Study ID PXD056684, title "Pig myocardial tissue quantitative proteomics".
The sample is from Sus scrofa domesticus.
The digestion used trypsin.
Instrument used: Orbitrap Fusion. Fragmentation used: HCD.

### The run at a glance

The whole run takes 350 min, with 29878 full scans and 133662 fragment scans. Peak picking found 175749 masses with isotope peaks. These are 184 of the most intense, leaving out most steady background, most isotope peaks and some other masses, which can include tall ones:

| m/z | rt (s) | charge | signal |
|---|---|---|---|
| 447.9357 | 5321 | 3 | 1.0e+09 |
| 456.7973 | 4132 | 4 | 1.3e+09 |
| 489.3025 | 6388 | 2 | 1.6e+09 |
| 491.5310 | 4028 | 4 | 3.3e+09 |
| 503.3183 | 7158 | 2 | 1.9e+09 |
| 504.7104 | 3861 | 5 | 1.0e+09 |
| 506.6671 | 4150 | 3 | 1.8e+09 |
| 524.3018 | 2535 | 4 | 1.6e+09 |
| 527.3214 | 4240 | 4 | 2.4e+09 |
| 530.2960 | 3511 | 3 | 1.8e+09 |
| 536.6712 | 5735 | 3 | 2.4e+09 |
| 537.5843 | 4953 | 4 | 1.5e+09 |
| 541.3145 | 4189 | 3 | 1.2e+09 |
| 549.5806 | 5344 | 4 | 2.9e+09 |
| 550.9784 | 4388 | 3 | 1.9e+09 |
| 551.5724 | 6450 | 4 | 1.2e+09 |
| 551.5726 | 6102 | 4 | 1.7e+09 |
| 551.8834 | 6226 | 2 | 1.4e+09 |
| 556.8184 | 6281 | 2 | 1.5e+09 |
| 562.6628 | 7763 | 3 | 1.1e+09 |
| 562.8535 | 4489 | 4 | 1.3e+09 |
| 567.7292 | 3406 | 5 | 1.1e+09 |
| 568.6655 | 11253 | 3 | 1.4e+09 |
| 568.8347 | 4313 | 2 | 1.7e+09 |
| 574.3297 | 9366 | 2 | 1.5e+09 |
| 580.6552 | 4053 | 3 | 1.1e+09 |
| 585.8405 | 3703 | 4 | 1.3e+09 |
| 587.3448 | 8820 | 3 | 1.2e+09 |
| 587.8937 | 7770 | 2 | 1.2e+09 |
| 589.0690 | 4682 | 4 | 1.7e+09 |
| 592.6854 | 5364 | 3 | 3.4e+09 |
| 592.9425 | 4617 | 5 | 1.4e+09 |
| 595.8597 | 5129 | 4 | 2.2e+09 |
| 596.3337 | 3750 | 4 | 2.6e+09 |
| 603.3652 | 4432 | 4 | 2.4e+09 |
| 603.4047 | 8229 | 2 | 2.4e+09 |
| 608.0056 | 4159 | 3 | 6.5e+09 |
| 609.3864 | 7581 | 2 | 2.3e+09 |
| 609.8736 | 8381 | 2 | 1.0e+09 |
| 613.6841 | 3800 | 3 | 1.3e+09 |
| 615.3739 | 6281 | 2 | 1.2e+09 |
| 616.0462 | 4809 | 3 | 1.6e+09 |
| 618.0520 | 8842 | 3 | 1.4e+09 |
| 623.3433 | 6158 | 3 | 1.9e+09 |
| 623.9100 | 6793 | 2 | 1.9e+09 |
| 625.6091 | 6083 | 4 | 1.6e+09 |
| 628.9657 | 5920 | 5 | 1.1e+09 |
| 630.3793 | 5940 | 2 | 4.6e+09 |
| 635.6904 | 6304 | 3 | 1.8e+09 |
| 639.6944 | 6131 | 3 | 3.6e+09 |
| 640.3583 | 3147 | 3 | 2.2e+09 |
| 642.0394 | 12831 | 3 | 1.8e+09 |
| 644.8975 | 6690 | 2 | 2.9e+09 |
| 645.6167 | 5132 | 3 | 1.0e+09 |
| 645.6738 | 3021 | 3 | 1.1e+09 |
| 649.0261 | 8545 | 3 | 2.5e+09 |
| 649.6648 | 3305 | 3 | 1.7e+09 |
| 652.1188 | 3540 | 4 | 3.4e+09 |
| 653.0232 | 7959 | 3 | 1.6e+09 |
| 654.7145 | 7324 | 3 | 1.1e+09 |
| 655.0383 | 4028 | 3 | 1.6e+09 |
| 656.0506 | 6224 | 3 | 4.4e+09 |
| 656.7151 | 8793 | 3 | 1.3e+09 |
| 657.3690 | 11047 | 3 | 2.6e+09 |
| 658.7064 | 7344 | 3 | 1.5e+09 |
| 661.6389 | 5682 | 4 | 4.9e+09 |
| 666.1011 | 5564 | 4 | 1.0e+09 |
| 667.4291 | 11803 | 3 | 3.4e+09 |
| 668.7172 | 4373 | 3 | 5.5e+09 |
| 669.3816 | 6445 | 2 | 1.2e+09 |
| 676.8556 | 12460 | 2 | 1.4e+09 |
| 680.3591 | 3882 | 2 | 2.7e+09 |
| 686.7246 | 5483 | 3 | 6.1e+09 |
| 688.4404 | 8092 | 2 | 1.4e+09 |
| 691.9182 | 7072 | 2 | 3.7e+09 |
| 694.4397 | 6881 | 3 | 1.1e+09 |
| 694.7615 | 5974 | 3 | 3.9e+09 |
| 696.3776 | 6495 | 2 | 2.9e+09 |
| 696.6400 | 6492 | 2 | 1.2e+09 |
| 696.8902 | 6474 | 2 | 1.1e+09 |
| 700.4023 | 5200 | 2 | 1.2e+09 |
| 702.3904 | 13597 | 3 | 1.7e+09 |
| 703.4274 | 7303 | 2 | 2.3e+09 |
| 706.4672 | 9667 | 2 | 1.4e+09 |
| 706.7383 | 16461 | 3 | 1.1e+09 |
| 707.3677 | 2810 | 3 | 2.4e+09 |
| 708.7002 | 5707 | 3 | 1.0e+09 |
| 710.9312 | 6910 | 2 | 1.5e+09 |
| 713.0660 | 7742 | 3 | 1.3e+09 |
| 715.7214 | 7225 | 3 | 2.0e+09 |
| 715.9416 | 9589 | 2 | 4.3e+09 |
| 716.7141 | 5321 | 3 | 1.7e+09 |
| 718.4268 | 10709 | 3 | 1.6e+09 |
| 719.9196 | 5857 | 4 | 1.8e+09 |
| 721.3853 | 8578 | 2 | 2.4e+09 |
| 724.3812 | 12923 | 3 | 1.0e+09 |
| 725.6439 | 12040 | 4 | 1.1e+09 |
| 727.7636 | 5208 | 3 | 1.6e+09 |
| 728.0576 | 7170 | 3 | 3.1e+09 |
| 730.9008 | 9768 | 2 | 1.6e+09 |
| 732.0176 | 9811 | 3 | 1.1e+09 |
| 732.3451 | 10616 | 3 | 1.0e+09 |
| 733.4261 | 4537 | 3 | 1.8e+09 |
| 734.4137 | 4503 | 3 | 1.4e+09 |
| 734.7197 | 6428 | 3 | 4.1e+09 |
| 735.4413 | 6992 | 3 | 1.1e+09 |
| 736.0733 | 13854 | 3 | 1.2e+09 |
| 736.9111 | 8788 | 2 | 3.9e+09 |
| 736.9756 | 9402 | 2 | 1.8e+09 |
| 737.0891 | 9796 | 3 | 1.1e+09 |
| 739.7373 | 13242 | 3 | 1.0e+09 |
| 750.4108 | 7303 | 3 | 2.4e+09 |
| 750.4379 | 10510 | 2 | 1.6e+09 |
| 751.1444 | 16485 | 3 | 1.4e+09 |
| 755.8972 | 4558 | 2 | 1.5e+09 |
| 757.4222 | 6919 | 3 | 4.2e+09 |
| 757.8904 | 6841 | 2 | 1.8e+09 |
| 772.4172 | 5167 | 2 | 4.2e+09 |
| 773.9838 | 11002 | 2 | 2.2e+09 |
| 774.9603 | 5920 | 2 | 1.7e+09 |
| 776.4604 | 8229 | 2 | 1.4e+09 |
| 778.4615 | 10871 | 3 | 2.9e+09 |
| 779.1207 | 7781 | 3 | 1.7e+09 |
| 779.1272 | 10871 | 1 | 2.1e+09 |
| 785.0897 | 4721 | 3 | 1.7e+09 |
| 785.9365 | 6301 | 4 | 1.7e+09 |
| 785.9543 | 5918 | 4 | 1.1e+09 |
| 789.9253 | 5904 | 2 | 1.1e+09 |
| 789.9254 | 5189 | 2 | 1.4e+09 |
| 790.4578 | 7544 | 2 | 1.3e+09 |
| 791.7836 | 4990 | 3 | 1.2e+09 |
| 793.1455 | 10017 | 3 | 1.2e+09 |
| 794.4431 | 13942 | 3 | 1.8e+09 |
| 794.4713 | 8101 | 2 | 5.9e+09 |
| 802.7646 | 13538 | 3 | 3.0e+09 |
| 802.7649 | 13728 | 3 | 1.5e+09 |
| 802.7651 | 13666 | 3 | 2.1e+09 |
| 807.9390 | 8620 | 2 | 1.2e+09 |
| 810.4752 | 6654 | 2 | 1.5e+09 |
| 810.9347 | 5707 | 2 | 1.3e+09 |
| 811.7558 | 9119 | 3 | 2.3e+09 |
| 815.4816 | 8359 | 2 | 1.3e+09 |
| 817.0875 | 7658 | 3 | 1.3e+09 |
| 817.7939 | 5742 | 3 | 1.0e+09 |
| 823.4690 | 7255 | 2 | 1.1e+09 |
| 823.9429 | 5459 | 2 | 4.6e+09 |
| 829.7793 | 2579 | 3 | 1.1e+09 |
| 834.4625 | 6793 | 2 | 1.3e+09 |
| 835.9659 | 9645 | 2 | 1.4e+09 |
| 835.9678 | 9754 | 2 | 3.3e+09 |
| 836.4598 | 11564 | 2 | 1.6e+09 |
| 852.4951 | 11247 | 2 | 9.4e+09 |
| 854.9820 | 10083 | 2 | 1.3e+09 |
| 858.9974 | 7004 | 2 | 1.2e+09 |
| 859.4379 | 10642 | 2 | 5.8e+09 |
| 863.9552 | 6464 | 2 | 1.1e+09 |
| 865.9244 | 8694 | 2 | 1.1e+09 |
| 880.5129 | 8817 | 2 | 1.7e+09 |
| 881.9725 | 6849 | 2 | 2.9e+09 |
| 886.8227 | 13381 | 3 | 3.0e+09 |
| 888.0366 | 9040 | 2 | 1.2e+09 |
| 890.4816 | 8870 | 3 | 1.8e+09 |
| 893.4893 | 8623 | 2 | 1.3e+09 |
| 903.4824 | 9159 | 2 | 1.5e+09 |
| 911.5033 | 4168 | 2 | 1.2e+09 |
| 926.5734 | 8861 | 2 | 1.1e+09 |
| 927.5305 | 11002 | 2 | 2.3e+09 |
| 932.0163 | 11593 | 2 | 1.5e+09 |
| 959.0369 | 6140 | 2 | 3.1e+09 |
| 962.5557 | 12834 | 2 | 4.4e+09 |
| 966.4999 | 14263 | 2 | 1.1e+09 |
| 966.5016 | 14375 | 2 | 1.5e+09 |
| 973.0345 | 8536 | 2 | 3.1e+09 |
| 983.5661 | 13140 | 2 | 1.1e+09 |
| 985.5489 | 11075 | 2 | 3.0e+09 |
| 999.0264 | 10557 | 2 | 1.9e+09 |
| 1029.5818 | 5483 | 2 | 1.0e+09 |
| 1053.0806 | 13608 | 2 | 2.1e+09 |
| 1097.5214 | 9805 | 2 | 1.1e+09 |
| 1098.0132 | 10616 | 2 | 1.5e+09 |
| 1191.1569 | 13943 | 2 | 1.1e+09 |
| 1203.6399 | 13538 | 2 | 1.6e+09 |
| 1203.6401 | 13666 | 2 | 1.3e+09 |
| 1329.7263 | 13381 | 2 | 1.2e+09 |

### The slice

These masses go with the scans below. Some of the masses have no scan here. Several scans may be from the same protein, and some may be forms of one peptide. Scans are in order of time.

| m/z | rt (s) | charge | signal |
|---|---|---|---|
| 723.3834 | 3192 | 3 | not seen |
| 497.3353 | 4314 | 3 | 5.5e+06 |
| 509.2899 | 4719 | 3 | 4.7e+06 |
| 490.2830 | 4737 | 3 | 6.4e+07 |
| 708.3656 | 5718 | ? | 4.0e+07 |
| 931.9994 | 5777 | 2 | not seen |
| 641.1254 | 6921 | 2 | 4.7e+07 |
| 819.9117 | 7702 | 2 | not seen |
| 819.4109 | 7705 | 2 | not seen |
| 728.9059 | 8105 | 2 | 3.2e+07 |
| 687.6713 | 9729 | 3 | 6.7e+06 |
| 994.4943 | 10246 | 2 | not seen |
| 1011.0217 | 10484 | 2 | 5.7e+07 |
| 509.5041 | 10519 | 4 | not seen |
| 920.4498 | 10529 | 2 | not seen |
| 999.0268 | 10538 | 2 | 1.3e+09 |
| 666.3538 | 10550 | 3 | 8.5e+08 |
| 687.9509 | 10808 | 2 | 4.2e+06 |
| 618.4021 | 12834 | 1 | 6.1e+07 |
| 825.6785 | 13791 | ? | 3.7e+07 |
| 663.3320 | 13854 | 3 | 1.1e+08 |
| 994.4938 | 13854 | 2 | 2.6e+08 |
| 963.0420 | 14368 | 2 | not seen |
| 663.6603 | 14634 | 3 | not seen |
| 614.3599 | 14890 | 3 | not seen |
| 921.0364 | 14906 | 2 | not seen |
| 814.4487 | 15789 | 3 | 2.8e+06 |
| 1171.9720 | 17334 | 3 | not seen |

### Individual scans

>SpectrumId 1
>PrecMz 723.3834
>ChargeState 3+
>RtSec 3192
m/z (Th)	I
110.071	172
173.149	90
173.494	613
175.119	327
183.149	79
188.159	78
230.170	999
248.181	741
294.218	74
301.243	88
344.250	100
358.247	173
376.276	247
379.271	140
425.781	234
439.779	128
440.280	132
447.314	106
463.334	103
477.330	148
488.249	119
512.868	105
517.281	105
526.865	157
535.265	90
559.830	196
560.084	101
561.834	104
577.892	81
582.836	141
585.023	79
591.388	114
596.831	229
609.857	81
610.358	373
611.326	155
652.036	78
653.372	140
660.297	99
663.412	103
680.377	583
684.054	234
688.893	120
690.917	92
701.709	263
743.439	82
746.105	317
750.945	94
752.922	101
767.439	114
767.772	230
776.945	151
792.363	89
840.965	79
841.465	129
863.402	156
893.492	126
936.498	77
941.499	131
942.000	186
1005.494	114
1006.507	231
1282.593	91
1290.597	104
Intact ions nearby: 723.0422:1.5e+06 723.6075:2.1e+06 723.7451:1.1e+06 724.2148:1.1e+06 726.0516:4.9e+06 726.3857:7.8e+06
Leading candidate: [TMT6plex]-K[TMT6plex]QYPGC[Carbamidomethyl]LAQETC[Carbamidomethyl]VR, 99%
Fragment annotation: tag ion (230.170) | b8-NH3++ (680.377) | y1 (175.119) | b6++ (596.831) | b2++ (358.247) | y7 (863.402) | b7++ (653.372) | b3++ iso1 (440.280) | b3++ (439.779) | b8++ (688.893) | y11 (1290.597) | b9++ (752.922) | y4 (535.265) | y6 (792.363) | b1++ (294.218)

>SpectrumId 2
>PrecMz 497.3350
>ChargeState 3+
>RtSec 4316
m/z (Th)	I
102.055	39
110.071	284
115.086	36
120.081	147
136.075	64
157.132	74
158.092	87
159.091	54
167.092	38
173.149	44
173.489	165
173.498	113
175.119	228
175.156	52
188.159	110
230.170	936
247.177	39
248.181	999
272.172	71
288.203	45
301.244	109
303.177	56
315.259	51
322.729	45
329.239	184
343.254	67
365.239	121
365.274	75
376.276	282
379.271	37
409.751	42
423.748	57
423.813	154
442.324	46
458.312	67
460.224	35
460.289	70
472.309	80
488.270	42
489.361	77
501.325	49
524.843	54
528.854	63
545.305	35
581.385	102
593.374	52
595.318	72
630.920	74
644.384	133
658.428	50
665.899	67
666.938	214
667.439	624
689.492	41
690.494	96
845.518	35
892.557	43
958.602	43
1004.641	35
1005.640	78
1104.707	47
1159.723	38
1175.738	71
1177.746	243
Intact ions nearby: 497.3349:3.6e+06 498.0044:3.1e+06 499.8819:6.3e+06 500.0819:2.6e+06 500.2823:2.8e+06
Leading candidate: [TMT6plex]-VLSDK[TMT6plex]LK[TMT6plex], 99%
Fragment annotation: tag ion (230.170) | y1 (376.276) | b1 (329.239) | y3++ (423.813) | b4 (644.384) | a1 (301.244) | y6++ (581.385) | y2 (489.361) | y5++ (524.843) | b5++ (501.325) | b2 (442.324)

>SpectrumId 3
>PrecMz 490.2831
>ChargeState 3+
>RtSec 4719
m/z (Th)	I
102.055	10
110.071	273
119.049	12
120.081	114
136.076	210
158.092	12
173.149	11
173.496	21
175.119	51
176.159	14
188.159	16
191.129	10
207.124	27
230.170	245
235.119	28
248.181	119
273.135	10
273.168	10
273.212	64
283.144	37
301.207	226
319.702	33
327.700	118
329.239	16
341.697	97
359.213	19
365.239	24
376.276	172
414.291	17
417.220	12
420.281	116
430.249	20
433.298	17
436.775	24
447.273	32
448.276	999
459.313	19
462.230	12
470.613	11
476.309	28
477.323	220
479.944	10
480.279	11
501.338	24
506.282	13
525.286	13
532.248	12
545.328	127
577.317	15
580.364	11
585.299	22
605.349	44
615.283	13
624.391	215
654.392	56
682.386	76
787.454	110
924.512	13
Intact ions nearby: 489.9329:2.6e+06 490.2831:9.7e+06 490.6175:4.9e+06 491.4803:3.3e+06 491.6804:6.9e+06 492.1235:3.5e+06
Leading candidate: [TMT6plex]-AFPHYFTK[TMT6plex], 99%
Fragment annotation: b2 (448.276) | H immonium (110.071) | tag ion (230.170) | b1 (301.207) | y2 (477.323) | y3 (624.391) | Y immonium (136.076) | y1 (376.276) | b3 (545.328) | a2 (420.281) | F immonium (120.081) | y4 (787.454) | b4++ (341.697) | b4 (682.386) | a1 (273.212) | a4 (654.392) | PH internal (235.119) | PH-CO internal (207.124) | y2-H2O (459.313) | y5 (924.512)

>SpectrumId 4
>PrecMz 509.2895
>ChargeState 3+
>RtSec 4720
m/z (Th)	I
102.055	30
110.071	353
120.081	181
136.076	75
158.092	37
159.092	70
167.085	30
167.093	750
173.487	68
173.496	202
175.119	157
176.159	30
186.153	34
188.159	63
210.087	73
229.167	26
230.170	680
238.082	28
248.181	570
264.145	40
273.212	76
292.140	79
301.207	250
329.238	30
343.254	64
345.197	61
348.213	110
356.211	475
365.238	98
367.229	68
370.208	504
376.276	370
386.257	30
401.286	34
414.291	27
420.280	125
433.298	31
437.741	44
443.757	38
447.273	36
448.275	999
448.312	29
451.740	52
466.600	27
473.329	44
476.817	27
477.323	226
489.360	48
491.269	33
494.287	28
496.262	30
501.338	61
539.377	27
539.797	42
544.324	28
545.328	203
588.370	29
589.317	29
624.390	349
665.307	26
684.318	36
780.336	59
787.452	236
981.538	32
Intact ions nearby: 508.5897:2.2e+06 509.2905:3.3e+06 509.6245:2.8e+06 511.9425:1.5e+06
Against scan 3, the neutral mass is about 57.02 Da heavier. The peaks in common include that scan's b1, b2, b3, y1, y2, y3 and y4. Shifted by that mass, divided by the ion's charge: scan 3's b4++ to 370.208, y5 to 981.538.
Leading candidate: [TMT6plex]-AFPH[Carbamidomethyl]YFTK[TMT6plex], 90%
Fragment annotation: b2 (448.275) | tag ion (230.170) | b4++ (370.208) | y1 (376.276) | H immonium (110.071) | y3 (624.390) | b1 (301.207) | y4 (787.452) | y2 (477.323) | b3 (545.328) | F immonium (120.081) | a2 (420.280) | PH[Carbamidomethyl] internal (292.140) | a1 (273.212) | Y immonium (136.076) | b5++ (451.740) | y6++ (539.797) | PH[Carbamidomethyl]-CO internal (264.145) | y5++ (491.269) | y5 (981.538)

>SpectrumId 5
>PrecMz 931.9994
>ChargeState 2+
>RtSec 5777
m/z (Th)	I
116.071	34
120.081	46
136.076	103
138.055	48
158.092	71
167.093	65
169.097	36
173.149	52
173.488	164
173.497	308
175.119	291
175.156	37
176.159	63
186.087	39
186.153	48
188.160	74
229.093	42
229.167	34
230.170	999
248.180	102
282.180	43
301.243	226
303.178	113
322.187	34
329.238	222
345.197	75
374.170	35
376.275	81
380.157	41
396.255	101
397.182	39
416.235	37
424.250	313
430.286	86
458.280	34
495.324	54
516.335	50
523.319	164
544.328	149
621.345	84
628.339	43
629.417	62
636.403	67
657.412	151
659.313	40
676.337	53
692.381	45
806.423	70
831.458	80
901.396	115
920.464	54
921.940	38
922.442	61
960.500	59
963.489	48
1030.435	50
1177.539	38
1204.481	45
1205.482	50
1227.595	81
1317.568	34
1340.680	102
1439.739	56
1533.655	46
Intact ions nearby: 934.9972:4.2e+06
Leading candidate: [TMT6plex]-H[Carbamidomethyl]VITYSLSPFEQR, 90%
Fragment annotation: tag ion (230.170) | b1 (424.250) | y1 (175.119) | b2 (523.319) | y2 (303.178) | Y immonium (136.076) | y11 (1340.680) | a1 (396.255) | y10 (1227.595) | y1-NH3 (158.092) | b3 (636.403) | y12 (1439.739) | a2 (495.324) | y5 (676.337) | y8 (963.489) | F immonium (120.081) | y5-NH3 (659.313) | PFE internal (374.170)

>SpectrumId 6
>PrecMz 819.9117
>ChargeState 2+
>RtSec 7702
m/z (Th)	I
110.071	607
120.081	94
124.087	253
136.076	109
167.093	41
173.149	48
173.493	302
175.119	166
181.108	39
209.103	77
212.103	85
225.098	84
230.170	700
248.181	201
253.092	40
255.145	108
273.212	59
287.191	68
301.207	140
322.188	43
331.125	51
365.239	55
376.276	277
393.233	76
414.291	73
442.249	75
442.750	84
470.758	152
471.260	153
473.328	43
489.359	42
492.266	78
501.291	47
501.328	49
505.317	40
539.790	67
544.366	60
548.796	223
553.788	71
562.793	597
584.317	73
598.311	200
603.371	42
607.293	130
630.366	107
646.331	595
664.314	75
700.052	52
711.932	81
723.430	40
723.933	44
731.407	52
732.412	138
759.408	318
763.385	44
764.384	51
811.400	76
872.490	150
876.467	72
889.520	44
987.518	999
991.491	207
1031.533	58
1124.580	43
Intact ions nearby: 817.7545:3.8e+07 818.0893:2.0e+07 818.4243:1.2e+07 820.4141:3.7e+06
Leading candidate: [TMT6plex]-FDDGVLDPNYPR via the M+2 peak, 99%
Fragment annotation: tag ion (230.170) | y5 (646.331) | b7 (991.491) | y1 (175.119) | b3 (607.293) | Y immonium (136.076) | y2-NH3 (255.145) | F immonium (120.081) | b2 (492.266) | b4 (664.314) | b6 (876.467) | b5 iso1 (764.384) | b5 (763.385)

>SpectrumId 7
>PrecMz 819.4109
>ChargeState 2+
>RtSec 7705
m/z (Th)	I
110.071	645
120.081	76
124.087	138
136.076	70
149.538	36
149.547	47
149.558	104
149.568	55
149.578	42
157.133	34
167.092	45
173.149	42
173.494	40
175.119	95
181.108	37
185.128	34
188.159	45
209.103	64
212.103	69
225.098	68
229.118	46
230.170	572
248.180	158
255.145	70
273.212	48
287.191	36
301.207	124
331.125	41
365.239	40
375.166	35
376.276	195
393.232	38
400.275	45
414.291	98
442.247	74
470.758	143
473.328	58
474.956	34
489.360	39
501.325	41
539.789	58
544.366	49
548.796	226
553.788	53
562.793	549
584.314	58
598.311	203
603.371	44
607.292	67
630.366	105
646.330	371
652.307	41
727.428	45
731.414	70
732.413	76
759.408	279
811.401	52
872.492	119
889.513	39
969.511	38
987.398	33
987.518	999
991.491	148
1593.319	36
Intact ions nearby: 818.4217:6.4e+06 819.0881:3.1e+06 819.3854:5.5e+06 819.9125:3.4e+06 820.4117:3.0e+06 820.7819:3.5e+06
Leading candidate: none found

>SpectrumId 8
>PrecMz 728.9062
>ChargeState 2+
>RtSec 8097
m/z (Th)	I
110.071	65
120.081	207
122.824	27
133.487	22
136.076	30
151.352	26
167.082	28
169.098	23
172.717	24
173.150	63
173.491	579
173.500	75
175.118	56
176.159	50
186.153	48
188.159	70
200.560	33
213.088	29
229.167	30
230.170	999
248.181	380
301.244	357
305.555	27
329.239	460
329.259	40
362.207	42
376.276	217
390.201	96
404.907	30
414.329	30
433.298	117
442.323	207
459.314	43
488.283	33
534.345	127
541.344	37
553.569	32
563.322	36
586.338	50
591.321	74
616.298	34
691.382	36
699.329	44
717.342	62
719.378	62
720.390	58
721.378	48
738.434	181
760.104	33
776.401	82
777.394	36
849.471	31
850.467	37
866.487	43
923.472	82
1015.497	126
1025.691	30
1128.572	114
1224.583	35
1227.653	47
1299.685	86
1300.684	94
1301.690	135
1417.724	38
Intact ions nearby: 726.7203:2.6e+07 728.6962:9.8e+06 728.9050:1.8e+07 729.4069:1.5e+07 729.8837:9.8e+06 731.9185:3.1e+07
Leading candidate: [TMT6plex]-VIGAM[Oxidation]C[Carbamidomethyl]FGK[TMT6plex], 95%
Fragment annotation: tag ion (230.170) | b1 (329.239) | a1 (301.244) | y1 (376.276) | F immonium (120.081) | b2 (442.323) | y7 (1015.497) | y2 (433.298) | y8 (1128.572) | parent-NH3++ (720.390) | a2 (414.329)

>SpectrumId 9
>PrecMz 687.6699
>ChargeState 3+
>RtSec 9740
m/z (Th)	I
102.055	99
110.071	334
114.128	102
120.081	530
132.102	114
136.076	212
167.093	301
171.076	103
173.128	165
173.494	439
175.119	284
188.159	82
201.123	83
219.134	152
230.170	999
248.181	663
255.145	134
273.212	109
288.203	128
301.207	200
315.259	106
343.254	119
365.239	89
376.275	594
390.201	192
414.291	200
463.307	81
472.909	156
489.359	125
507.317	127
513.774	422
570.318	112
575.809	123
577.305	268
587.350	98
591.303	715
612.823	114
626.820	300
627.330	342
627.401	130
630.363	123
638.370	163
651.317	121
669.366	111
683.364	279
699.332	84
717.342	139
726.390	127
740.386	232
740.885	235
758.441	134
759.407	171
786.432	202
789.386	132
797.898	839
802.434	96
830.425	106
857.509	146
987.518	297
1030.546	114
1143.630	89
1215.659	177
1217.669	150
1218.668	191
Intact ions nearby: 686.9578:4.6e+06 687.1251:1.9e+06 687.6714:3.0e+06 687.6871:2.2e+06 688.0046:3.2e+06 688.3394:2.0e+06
Leading candidate: [TMT6plex]-AISEELDH[Carbamidomethyl]ALNDM[Oxidation]TSI, 90%
Fragment annotation: tag ion (230.170) | b12++ (797.898) | b8++ (591.303) | H immonium (110.071) | b9++ (626.820) | b7 (987.518) | b10++ (683.364) | b11++ iso1 (740.885) | b11++ (740.386) | b2 (414.291) | b1 (301.207) | b5 (759.407) | y2 (219.134) | b12-NH3++ (789.386) | b4 (630.363) | y1 (132.102) | a1 (273.212) | E immonium (102.055) | y2-H2O (201.123)

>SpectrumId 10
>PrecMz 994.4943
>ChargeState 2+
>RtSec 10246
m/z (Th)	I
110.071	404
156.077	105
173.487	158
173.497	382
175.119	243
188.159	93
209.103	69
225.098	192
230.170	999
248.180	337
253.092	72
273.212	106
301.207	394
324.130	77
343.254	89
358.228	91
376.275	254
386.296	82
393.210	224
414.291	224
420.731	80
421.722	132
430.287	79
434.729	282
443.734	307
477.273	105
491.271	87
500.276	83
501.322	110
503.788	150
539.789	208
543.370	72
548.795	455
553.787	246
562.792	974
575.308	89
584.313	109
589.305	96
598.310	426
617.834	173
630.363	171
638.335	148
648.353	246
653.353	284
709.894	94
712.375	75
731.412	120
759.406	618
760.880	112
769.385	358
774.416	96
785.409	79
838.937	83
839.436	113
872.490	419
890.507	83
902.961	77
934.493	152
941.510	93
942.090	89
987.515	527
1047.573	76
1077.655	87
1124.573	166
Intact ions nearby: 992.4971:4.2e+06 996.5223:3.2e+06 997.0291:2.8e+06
Relative to scan 9, the neutral mass is about 73.01 Da lighter. Shared peaks include that scan's b1, b2, b4, b5 and b7.
Leading candidate: [TMT6plex]-AISEELDHALNDMTSI, 99%
Fragment annotation: tag ion (230.170) | b8++ (562.792) | b5 (759.406) | b7 (987.515) | b9++ (598.310) | b6 (872.490) | H immonium (110.071) | b1 (301.207) | b12++ (769.385) | b8-H2O++ (553.787) | b2 (414.291) | DH-CO internal (225.098) | b4 (630.363) | b8 (1124.573) | a5 (731.412) | b12-NH3++ (760.880) | b3 (501.322) | a1 (273.212) | b9-H2O++ (589.305) | a2 (386.296) | DHA internal (324.130) | DH internal (253.092) | HA internal (209.103)

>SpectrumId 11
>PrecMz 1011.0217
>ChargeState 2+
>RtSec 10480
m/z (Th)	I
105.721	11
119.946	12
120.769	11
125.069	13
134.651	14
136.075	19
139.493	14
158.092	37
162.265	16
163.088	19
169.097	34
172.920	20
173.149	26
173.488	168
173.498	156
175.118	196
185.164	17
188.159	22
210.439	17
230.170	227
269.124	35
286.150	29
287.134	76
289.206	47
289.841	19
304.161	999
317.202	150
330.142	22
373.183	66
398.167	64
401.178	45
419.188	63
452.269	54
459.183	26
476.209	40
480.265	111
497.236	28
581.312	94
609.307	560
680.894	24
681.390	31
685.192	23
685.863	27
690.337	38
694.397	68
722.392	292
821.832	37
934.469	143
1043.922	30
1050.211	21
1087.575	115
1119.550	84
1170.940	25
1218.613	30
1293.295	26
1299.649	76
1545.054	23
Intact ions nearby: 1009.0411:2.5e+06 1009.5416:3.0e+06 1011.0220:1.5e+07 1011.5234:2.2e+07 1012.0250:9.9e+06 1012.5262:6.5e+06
Leading candidate: no reliable match

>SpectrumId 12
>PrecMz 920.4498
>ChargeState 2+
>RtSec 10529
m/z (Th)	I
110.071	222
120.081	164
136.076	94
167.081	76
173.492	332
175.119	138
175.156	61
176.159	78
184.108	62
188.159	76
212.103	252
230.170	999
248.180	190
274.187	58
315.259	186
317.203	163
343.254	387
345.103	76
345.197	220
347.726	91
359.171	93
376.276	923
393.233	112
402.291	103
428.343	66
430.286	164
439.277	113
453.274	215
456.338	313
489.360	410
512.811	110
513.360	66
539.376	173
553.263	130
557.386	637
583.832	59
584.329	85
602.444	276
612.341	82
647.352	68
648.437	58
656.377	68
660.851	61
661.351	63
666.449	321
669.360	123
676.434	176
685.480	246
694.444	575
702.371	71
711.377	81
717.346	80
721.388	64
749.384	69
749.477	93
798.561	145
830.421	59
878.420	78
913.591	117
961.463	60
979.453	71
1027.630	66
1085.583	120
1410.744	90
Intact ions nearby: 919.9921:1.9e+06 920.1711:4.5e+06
Leading candidate: [TMT6plex]-YC[Carbamidomethyl]PVPDMLC[Carbamidomethyl]ELGR via the M+1 peak, 50%; else another sequence or form, 50%
Fragment annotation: tag ion (230.170) | y1 (175.119) | b2 (553.263) | b1 (393.233) | Y immonium (136.076) | y7 (878.420) | b4 (749.384) | a4 (721.388) | b6 (961.463)

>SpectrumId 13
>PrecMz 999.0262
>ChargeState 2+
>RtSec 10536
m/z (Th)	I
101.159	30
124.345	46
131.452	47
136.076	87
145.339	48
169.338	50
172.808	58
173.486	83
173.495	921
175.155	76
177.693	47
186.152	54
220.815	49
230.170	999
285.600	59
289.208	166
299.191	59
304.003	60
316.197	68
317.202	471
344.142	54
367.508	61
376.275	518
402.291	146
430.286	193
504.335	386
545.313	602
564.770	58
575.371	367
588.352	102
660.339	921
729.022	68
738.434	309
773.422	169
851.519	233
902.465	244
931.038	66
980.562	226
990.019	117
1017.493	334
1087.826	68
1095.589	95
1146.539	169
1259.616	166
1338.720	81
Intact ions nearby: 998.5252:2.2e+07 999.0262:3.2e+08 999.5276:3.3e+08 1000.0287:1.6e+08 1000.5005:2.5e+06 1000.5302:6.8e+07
Leading candidate: [TMT6plex]-SIDDLEDELYAQK[TMT6plex], 99%
Fragment annotation: tag ion (230.170) | b4 (660.339) | b3 (545.313) | y1 (376.275) | b1 (317.202) | y2 (504.335) | y3 (575.371) | b7 (1017.493) | y4 (738.434) | b6 (902.465) | y5 (851.519) | y6 (980.562) | b2 (430.286) | b5 (773.422) | b8 (1146.539) | a1 (289.208) | b9 (1259.616) | a2 (402.291) | parent-H2O++ (990.019) | y7 (1095.589) | Y immonium (136.076) | IDD internal (344.142)

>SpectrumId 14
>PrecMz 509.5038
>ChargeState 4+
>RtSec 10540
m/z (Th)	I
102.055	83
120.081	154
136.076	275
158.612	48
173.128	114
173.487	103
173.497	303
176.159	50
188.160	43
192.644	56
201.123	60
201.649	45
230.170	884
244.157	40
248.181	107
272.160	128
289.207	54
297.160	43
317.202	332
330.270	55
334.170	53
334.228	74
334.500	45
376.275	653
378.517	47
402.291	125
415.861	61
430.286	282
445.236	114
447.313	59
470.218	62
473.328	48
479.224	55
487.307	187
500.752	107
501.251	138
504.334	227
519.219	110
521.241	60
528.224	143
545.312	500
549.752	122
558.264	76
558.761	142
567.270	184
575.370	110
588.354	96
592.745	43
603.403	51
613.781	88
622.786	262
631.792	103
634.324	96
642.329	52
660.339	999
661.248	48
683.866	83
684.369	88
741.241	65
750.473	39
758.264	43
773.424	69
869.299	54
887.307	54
Against scan 13, this peptide measures about 37.95 Da heavier. Recurring here: that scan's b1, b2, b3, b4, b5, y1, y2 and y3.
Leading candidate: [TMT6plex]-SIDDLEDELYAQK[TMT6plex] + a calcium ion in place of two protons (+37.947 Da) (site open), 90%
Fragment annotation: b4 (660.339) | tag ion (230.170) | y1 (376.275) | b3 (545.312) | b1 (317.202) | b2 (430.286) | Y immonium (136.076) | y8-H2O++ (622.786) | y2 (504.334) | y2-NH3 (487.307) | y7++ (567.270) | y7-NH3++ (558.761) | a2 (402.291) | y3 (575.370) | y8++ (631.792) | E immonium (102.055) | y7-H2O++ (558.264) | b5 (773.424) | a1 (289.207) | b4-H2O (642.329) | y2-NH3++ (244.157)

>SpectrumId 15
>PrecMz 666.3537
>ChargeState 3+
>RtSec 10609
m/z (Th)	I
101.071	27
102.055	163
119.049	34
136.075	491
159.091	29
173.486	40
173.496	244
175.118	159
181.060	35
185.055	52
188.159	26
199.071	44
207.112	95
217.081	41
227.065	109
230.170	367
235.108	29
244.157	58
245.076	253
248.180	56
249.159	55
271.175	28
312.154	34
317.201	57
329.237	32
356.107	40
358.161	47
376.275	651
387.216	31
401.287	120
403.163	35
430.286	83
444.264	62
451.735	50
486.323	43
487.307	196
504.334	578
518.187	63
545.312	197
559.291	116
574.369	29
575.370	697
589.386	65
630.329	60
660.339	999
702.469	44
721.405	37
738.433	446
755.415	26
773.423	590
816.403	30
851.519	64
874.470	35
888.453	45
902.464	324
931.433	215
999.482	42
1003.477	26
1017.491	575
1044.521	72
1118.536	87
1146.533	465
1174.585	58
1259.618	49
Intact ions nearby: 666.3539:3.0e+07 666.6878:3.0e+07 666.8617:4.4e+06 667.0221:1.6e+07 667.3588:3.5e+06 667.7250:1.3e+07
Same neutral mass as scan 13, at another charge. Recurring here: scan 13's b7, b8, b9, y1, y2, y3, y4 and y5.
Leading candidate: [TMT6plex]-SIDDLEDELYAQK[TMT6plex], 99%
Fragment annotation: b4 (660.339) | y3 (575.370) | y1 (376.275) | b5 (773.423) | y2 (504.334) | b7 (1017.491) | Y immonium (136.075) | b8 (1146.533) | y4 (738.433) | tag ion (230.170) | b6 (902.464) | ED internal (245.076) | b3 (545.312) | y2-NH3 (487.307) | E immonium (102.055) | ED-H2O internal (227.065) | YA-CO internal (207.112) | a8 (1118.536) | b2 (430.286) | y5 (851.519) | y2-NH3++ (244.157) | b1 (317.201) | b9 (1259.618) | DLE internal (358.161) | y2-H2O (486.323) | b7-H2O (999.482) | ED-CO internal (217.081) | y4-NH3 (721.405) | a6 (874.470) | YA internal (235.108) | Q immonium (101.071) | b5-H2O (755.415)

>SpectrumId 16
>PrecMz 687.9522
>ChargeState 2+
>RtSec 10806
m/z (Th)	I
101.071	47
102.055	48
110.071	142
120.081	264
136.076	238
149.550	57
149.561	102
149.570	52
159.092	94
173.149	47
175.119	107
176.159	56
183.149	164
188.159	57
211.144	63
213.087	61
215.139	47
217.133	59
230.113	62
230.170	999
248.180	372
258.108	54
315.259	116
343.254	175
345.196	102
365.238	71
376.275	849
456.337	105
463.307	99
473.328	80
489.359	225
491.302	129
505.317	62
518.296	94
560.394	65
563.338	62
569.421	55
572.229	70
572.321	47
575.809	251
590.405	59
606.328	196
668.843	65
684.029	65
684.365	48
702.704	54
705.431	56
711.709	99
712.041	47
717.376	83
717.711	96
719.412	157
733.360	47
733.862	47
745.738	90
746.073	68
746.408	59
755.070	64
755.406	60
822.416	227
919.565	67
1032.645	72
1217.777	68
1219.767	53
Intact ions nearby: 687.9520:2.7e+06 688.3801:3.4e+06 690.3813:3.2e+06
Leading candidate: [TMT6plex]-LLTEVTLK[TMT6plex], 65%; else another sequence or form, 35%
Fragment annotation: tag ion (230.170) | y1 (376.275) | y2 (489.359) | b1 (343.254) | a1 (315.259) | b2 (456.337) | y7 (1032.645) | y6 (919.565) | y3 (590.405) | E immonium (102.055)

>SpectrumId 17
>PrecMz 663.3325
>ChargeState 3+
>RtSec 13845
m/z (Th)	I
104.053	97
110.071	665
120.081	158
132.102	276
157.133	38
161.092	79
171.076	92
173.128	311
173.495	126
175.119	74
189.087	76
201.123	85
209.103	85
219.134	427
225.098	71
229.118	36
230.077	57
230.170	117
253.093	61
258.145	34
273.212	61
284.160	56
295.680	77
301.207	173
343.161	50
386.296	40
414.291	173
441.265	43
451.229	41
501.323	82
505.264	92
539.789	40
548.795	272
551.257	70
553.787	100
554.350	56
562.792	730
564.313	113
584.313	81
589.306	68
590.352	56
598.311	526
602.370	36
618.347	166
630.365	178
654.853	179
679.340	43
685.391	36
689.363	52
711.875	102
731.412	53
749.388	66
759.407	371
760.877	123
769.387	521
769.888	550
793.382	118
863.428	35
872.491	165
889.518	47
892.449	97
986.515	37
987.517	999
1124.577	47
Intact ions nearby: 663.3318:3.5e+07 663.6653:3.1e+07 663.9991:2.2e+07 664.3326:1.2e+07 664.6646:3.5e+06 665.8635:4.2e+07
Same neutral mass as scan 10, in a different charge state, but 60 min later. Shared peaks include scan 10's b4, b5, b6, b7, b8, b8++, b9++ and b12++.
Leading candidate: [TMT6plex]-AISEELDHALNDMTSI, 99%
Fragment annotation: b7 (987.517) | b8++ (562.792) | H immonium (110.071) | b12++ iso1 (769.888) | b9++ (598.311) | b12++ (769.387) | y2 (219.134) | b5 (759.407) | y1 (132.102) | b10++ (654.853) | b4 (630.365) | b1 (301.207) | b2 (414.291) | b6 (872.491) | b12-NH3++ (760.877) | y7 (793.382) | tag ion (230.170) | b11++ (711.875) | b8-H2O++ (553.787) | M immonium (104.053) | TS-H2O internal (171.076) | HA internal (209.103) | y2-H2O (201.123) | b3 (501.323) | TS-CO internal (161.092) | TS internal (189.087) | DH-CO internal (225.098) | b9-H2O++ (589.306) | DH internal (253.093) | a1 (273.212) | ND internal (230.077) | a5 (731.412) | LND internal (343.161) | b8 (1124.577) | a2 (386.296) | a4 (602.370) | LD internal (229.118)

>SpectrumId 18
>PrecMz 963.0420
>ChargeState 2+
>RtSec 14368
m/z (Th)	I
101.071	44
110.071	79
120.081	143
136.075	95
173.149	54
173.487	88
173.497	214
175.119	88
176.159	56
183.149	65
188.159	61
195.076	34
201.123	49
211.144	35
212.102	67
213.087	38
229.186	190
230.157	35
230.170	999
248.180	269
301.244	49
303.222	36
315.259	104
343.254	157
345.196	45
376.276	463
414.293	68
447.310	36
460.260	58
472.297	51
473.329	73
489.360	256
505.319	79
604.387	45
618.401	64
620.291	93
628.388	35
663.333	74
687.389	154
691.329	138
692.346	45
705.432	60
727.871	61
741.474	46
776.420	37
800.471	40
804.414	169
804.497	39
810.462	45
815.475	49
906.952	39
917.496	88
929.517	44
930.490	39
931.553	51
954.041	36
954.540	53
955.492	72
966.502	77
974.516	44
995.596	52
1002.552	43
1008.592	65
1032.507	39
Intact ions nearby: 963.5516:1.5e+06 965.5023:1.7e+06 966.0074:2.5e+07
Leading candidate: [TMT6plex]-TEC[Carbamidomethyl]ALLGFVTDLK[TMT6plex], 99%
Fragment annotation: tag ion (230.170) | y1 (376.276) | y2 (489.360) | b5 (804.414) | F immonium (120.081) | b4 (691.329) | b3 (620.291) | b6 (917.496) | a4 (663.333) | y7 (1008.592) | y4 (705.432) | b2 (460.260) | parent-NH3++ (954.540) | y3 (604.387) | b7 (974.516) | y5 (804.497) | a5 (776.420) | parent-H2O++ (954.041) | a1 (303.222)

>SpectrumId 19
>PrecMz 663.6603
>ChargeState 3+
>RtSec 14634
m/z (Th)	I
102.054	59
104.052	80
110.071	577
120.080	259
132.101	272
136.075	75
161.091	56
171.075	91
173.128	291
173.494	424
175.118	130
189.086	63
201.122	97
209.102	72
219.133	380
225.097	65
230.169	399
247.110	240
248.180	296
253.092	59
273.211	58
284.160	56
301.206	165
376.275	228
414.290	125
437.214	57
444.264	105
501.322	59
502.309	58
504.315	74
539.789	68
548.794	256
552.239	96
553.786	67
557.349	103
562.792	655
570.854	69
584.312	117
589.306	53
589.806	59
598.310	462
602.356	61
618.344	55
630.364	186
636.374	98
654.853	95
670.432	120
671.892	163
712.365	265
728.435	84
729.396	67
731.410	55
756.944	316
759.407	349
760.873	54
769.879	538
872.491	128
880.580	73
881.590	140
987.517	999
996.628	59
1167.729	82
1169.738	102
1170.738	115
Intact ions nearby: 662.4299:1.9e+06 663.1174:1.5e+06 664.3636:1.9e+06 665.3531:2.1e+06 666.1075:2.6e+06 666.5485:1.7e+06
Relative to scan 17, the neutral mass is about 0.98 Da heavier. Shared peaks include scan 17's b5, b6, b7, b8++, b9++, b10++, y1 and y2. Moved by the same mass, divided by the ion's charge: that scan's b11++ to 712.365, b12++ to 769.879.
Leading candidate: [TMT6plex]-AISEELDHALN[Deamidated]DMTSI, 99%
Fragment annotation: b7 (987.517) | b8++ (562.792) | H immonium (110.071) | b12++ (769.879) | b9++ (598.310) | tag ion (230.169) | y2 (219.133) | b5 (759.407) | y1 (132.101) | b11++ (712.365) | b4 (630.364) | b1 (301.206) | b6 (872.491) | b2 (414.290) | y2-H2O (201.122) | b10++ (654.853) | TS-H2O internal (171.075) | M immonium (104.052) | HA internal (209.102) | b8-H2O++ (553.786) | DH-CO internal (225.097) | TS internal (189.086) | DH internal (253.092) | b3 (501.322) | E immonium (102.054) | b9-H2O++ iso1 (589.806) | a1 (273.211) | LDHA internal (437.214) | TS-CO internal (161.091) | a5 (731.410) | b12-H2O++ (760.873) | b9-H2O++ (589.306)

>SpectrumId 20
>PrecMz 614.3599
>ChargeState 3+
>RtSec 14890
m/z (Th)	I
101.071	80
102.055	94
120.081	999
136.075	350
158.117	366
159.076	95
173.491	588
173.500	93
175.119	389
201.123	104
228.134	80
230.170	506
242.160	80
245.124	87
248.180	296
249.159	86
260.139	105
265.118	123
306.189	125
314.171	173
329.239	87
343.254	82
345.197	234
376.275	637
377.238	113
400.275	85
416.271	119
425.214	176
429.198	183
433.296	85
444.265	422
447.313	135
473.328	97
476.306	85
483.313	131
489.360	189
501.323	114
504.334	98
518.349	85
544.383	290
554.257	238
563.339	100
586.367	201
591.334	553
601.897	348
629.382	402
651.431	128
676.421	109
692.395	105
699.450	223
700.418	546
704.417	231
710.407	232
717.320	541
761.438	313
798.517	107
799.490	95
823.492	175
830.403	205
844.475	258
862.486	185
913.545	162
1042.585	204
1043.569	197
Leading candidate: [TMT6plex]-VATQAVEDVLNIAIR, 99%
Fragment annotation: b5 (700.418) | tag ion (230.170) | b4 (629.382) | y1 (175.119) | y6 (699.450) | y9 (1042.585) | y5 (586.367) | y8 (913.545) | b3-H2O (483.313) | b3 (501.323) | y7 (798.517) | a3 (473.328) | b6 (799.490) | E immonium (102.055) | b1 (329.239) | b2 (400.275) | Q immonium (101.071)
Likely also present: [TMT6plex]-DVFLGTFLYEYSR (3+, m/z 613.66): y3 (425.214) | b2 (444.265) | y4 (554.257) | b3 (591.334) | b4 (704.417) | y5 (717.320) | b5 (761.438) | y6 (830.403) | b6 (862.486)

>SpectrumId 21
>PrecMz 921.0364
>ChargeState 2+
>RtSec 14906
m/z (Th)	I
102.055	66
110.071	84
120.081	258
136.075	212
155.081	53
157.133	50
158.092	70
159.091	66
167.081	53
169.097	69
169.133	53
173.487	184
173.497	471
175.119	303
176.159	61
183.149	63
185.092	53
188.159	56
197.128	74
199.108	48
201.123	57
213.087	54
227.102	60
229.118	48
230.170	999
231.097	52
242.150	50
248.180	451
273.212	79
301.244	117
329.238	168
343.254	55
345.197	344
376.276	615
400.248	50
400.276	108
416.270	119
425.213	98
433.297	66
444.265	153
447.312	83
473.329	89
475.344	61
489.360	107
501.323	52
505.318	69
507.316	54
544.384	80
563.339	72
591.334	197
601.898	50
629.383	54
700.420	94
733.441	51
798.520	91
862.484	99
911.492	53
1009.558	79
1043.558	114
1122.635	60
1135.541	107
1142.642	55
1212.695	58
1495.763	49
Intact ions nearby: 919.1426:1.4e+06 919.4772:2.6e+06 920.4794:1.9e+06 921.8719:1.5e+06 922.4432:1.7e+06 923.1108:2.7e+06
Same neutral mass as scan 20, in a different charge state and at about the same time. The peaks in common include that scan's b1, b2, b3, b4, b5, y1 and y7.
Leading candidate: [TMT6plex]-VATQAVEDVLNIAIR, 99%
Fragment annotation: tag ion (230.170) | y1 (175.119) | b1 (329.238) | a1 (301.244) | b8 (1043.558) | b2 (400.276) | b5 (700.420) | y7 (798.520) | a3 (473.329) | y1-NH3 (158.092) | E immonium (102.055) | y11 (1212.695) | b4 (629.383) | b3 (501.323)

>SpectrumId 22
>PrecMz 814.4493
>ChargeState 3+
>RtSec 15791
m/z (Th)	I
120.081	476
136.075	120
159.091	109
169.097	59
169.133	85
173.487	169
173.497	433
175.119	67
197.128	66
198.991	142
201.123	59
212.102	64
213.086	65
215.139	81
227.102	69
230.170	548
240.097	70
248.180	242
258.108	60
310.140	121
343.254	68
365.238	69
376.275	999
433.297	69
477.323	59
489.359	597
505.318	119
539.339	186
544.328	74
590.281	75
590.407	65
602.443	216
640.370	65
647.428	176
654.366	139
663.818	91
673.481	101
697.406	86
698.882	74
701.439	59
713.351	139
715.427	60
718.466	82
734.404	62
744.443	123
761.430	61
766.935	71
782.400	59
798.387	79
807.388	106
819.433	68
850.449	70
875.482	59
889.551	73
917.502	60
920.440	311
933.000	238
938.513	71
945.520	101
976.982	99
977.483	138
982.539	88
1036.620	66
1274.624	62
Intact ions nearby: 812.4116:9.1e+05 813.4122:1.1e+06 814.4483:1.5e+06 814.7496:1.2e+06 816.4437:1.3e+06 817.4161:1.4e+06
Leading candidate: [TMT6plex]-SVQSLSNMDTIFSEALLK[TMT6plex], 99%
Fragment annotation: y1 (376.275) | y2 (489.359) | tag ion (230.170) | F immonium (120.081) | y3 (602.443) | b5 (744.443) | y4 (673.481) | b7 (945.520) | b3 (544.328) | y6 (889.551) | y7 (1036.620) | b10-H2O (1274.624)

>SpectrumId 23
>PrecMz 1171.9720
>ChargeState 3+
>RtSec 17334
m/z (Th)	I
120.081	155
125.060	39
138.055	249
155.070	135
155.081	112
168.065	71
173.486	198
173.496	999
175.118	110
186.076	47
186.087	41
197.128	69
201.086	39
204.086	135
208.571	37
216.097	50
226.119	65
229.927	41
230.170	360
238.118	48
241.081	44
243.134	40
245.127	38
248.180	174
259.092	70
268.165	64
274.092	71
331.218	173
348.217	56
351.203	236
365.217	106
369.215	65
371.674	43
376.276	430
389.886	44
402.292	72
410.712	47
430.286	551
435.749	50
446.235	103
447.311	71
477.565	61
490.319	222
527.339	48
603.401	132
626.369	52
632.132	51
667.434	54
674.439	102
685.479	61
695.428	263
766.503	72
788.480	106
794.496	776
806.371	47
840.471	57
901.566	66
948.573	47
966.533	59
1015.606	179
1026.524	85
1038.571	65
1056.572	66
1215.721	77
Leading candidate: no peptide assigned
Seems to contain ions of: [TMT6plex]-TVPPAVPGITFLSGGQSEEEASINLNAINK[TMT6plex] (3+, m/z 1171.30): y1 (376.276) | b2 (430.286) | y2 (490.319) | b3 (527.339) | y3 (603.401) | y4 (674.439) | b5 (695.428) | y5 (788.480) | b6 (794.496) | y6 (901.566) | b8 (948.573) | y7 (1015.606) | y9 (1215.721)

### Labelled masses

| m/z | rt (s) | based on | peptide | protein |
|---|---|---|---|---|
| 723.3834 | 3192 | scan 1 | [TMT6plex]-K[TMT6plex]QYPGC[Carbamidomethyl]LAQETC[Carbamidomethyl]VR | EHHADH |
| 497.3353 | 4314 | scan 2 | [TMT6plex]-VLSDK[TMT6plex]LK[TMT6plex] | TPM1 |
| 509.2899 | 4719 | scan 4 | [TMT6plex]-AFPH[Carbamidomethyl]YFTK[TMT6plex] | UQCRQ |
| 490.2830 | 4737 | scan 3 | [TMT6plex]-AFPHYFTK[TMT6plex] | UQCRQ |
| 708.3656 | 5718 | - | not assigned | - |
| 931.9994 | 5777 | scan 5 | [TMT6plex]-H[Carbamidomethyl]VITYSLSPFEQR | UQCRQ |
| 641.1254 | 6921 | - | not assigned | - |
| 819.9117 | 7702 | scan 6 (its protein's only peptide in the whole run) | [TMT6plex]-FDDGVLDPNYPR via the M+2 peak | VTN (rests on one peptide) |
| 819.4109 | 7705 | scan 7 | not assigned | - |
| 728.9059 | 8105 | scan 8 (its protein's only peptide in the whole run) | [TMT6plex]-VIGAM[Oxidation]C[Carbamidomethyl]FGK[TMT6plex] | CYP1A2 (rests on one peptide) |
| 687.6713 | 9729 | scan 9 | [TMT6plex]-AISEELDH[Carbamidomethyl]ALNDM[Oxidation]TSI | TPM1 (or a close relative) |
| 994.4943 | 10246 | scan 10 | [TMT6plex]-AISEELDHALNDMTSI | TPM1 (or a close relative) |
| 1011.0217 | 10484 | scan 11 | not assigned | - |
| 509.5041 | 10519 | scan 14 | [TMT6plex]-SIDDLEDELYAQK[TMT6plex], carrying a calcium ion in place of two protons (+37.947 Da) at an undetermined site | TPM1 |
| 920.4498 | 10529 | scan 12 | [TMT6plex]-YC[Carbamidomethyl]PVPDMLC[Carbamidomethyl]ELGR via the M+1 peak (uncertain) | EHHADH, if the peptide is right |
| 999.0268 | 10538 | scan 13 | [TMT6plex]-SIDDLEDELYAQK[TMT6plex] | TPM1 |
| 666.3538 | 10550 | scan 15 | [TMT6plex]-SIDDLEDELYAQK[TMT6plex] | TPM1 |
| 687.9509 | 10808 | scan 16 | [TMT6plex]-LLTEVTLK[TMT6plex] (uncertain) | - |
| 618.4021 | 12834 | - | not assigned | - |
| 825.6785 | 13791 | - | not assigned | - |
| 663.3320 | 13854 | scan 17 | [TMT6plex]-AISEELDHALNDMTSI | TPM1 (or a close relative) |
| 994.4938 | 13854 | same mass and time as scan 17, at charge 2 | [TMT6plex]-AISEELDHALNDMTSI | TPM1 (or a close relative) |
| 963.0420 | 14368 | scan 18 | [TMT6plex]-TEC[Carbamidomethyl]ALLGFVTDLK[TMT6plex] | ATP2B4 |
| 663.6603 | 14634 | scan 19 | [TMT6plex]-AISEELDHALN[Deamidated]DMTSI | TPM1 (or a close relative) |
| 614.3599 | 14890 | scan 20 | [TMT6plex]-VATQAVEDVLNIAIR | NAD kinase 2, mitochondrial (A0A8D0K896) |
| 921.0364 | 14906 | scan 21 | [TMT6plex]-VATQAVEDVLNIAIR | NAD kinase 2, mitochondrial (A0A8D0K896) |
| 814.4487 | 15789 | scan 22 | [TMT6plex]-SVQSLSNMDTIFSEALLK[TMT6plex] | EHHADH |
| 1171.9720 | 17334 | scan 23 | not assigned | - |

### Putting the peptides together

- Scans 1 and 22: 2 peptides of Peroxisomal bifunctional enzyme (EHHADH, A0A8D1PFI4). These scans cover residues 210-227 and 230-243 of its 731 residues. Scan 12 may belong here too.
- Scans 2, 9, 10, 13, 14, 15, 17 and 19: 3 peptides of Tropomyosin alpha-1 chain (TPM1, P42639). These scans cover residues 227-233, 252-264 and 269-284 of its 284 residues. 1 of the peptides could also come from a close relative.
- Scans 3, 4 and 5: 2 peptides of Cytochrome b-c1 complex subunit 8 (UQCRQ, A0A8D0SHY6). These scans cover residues 13-33 of its 82 residues.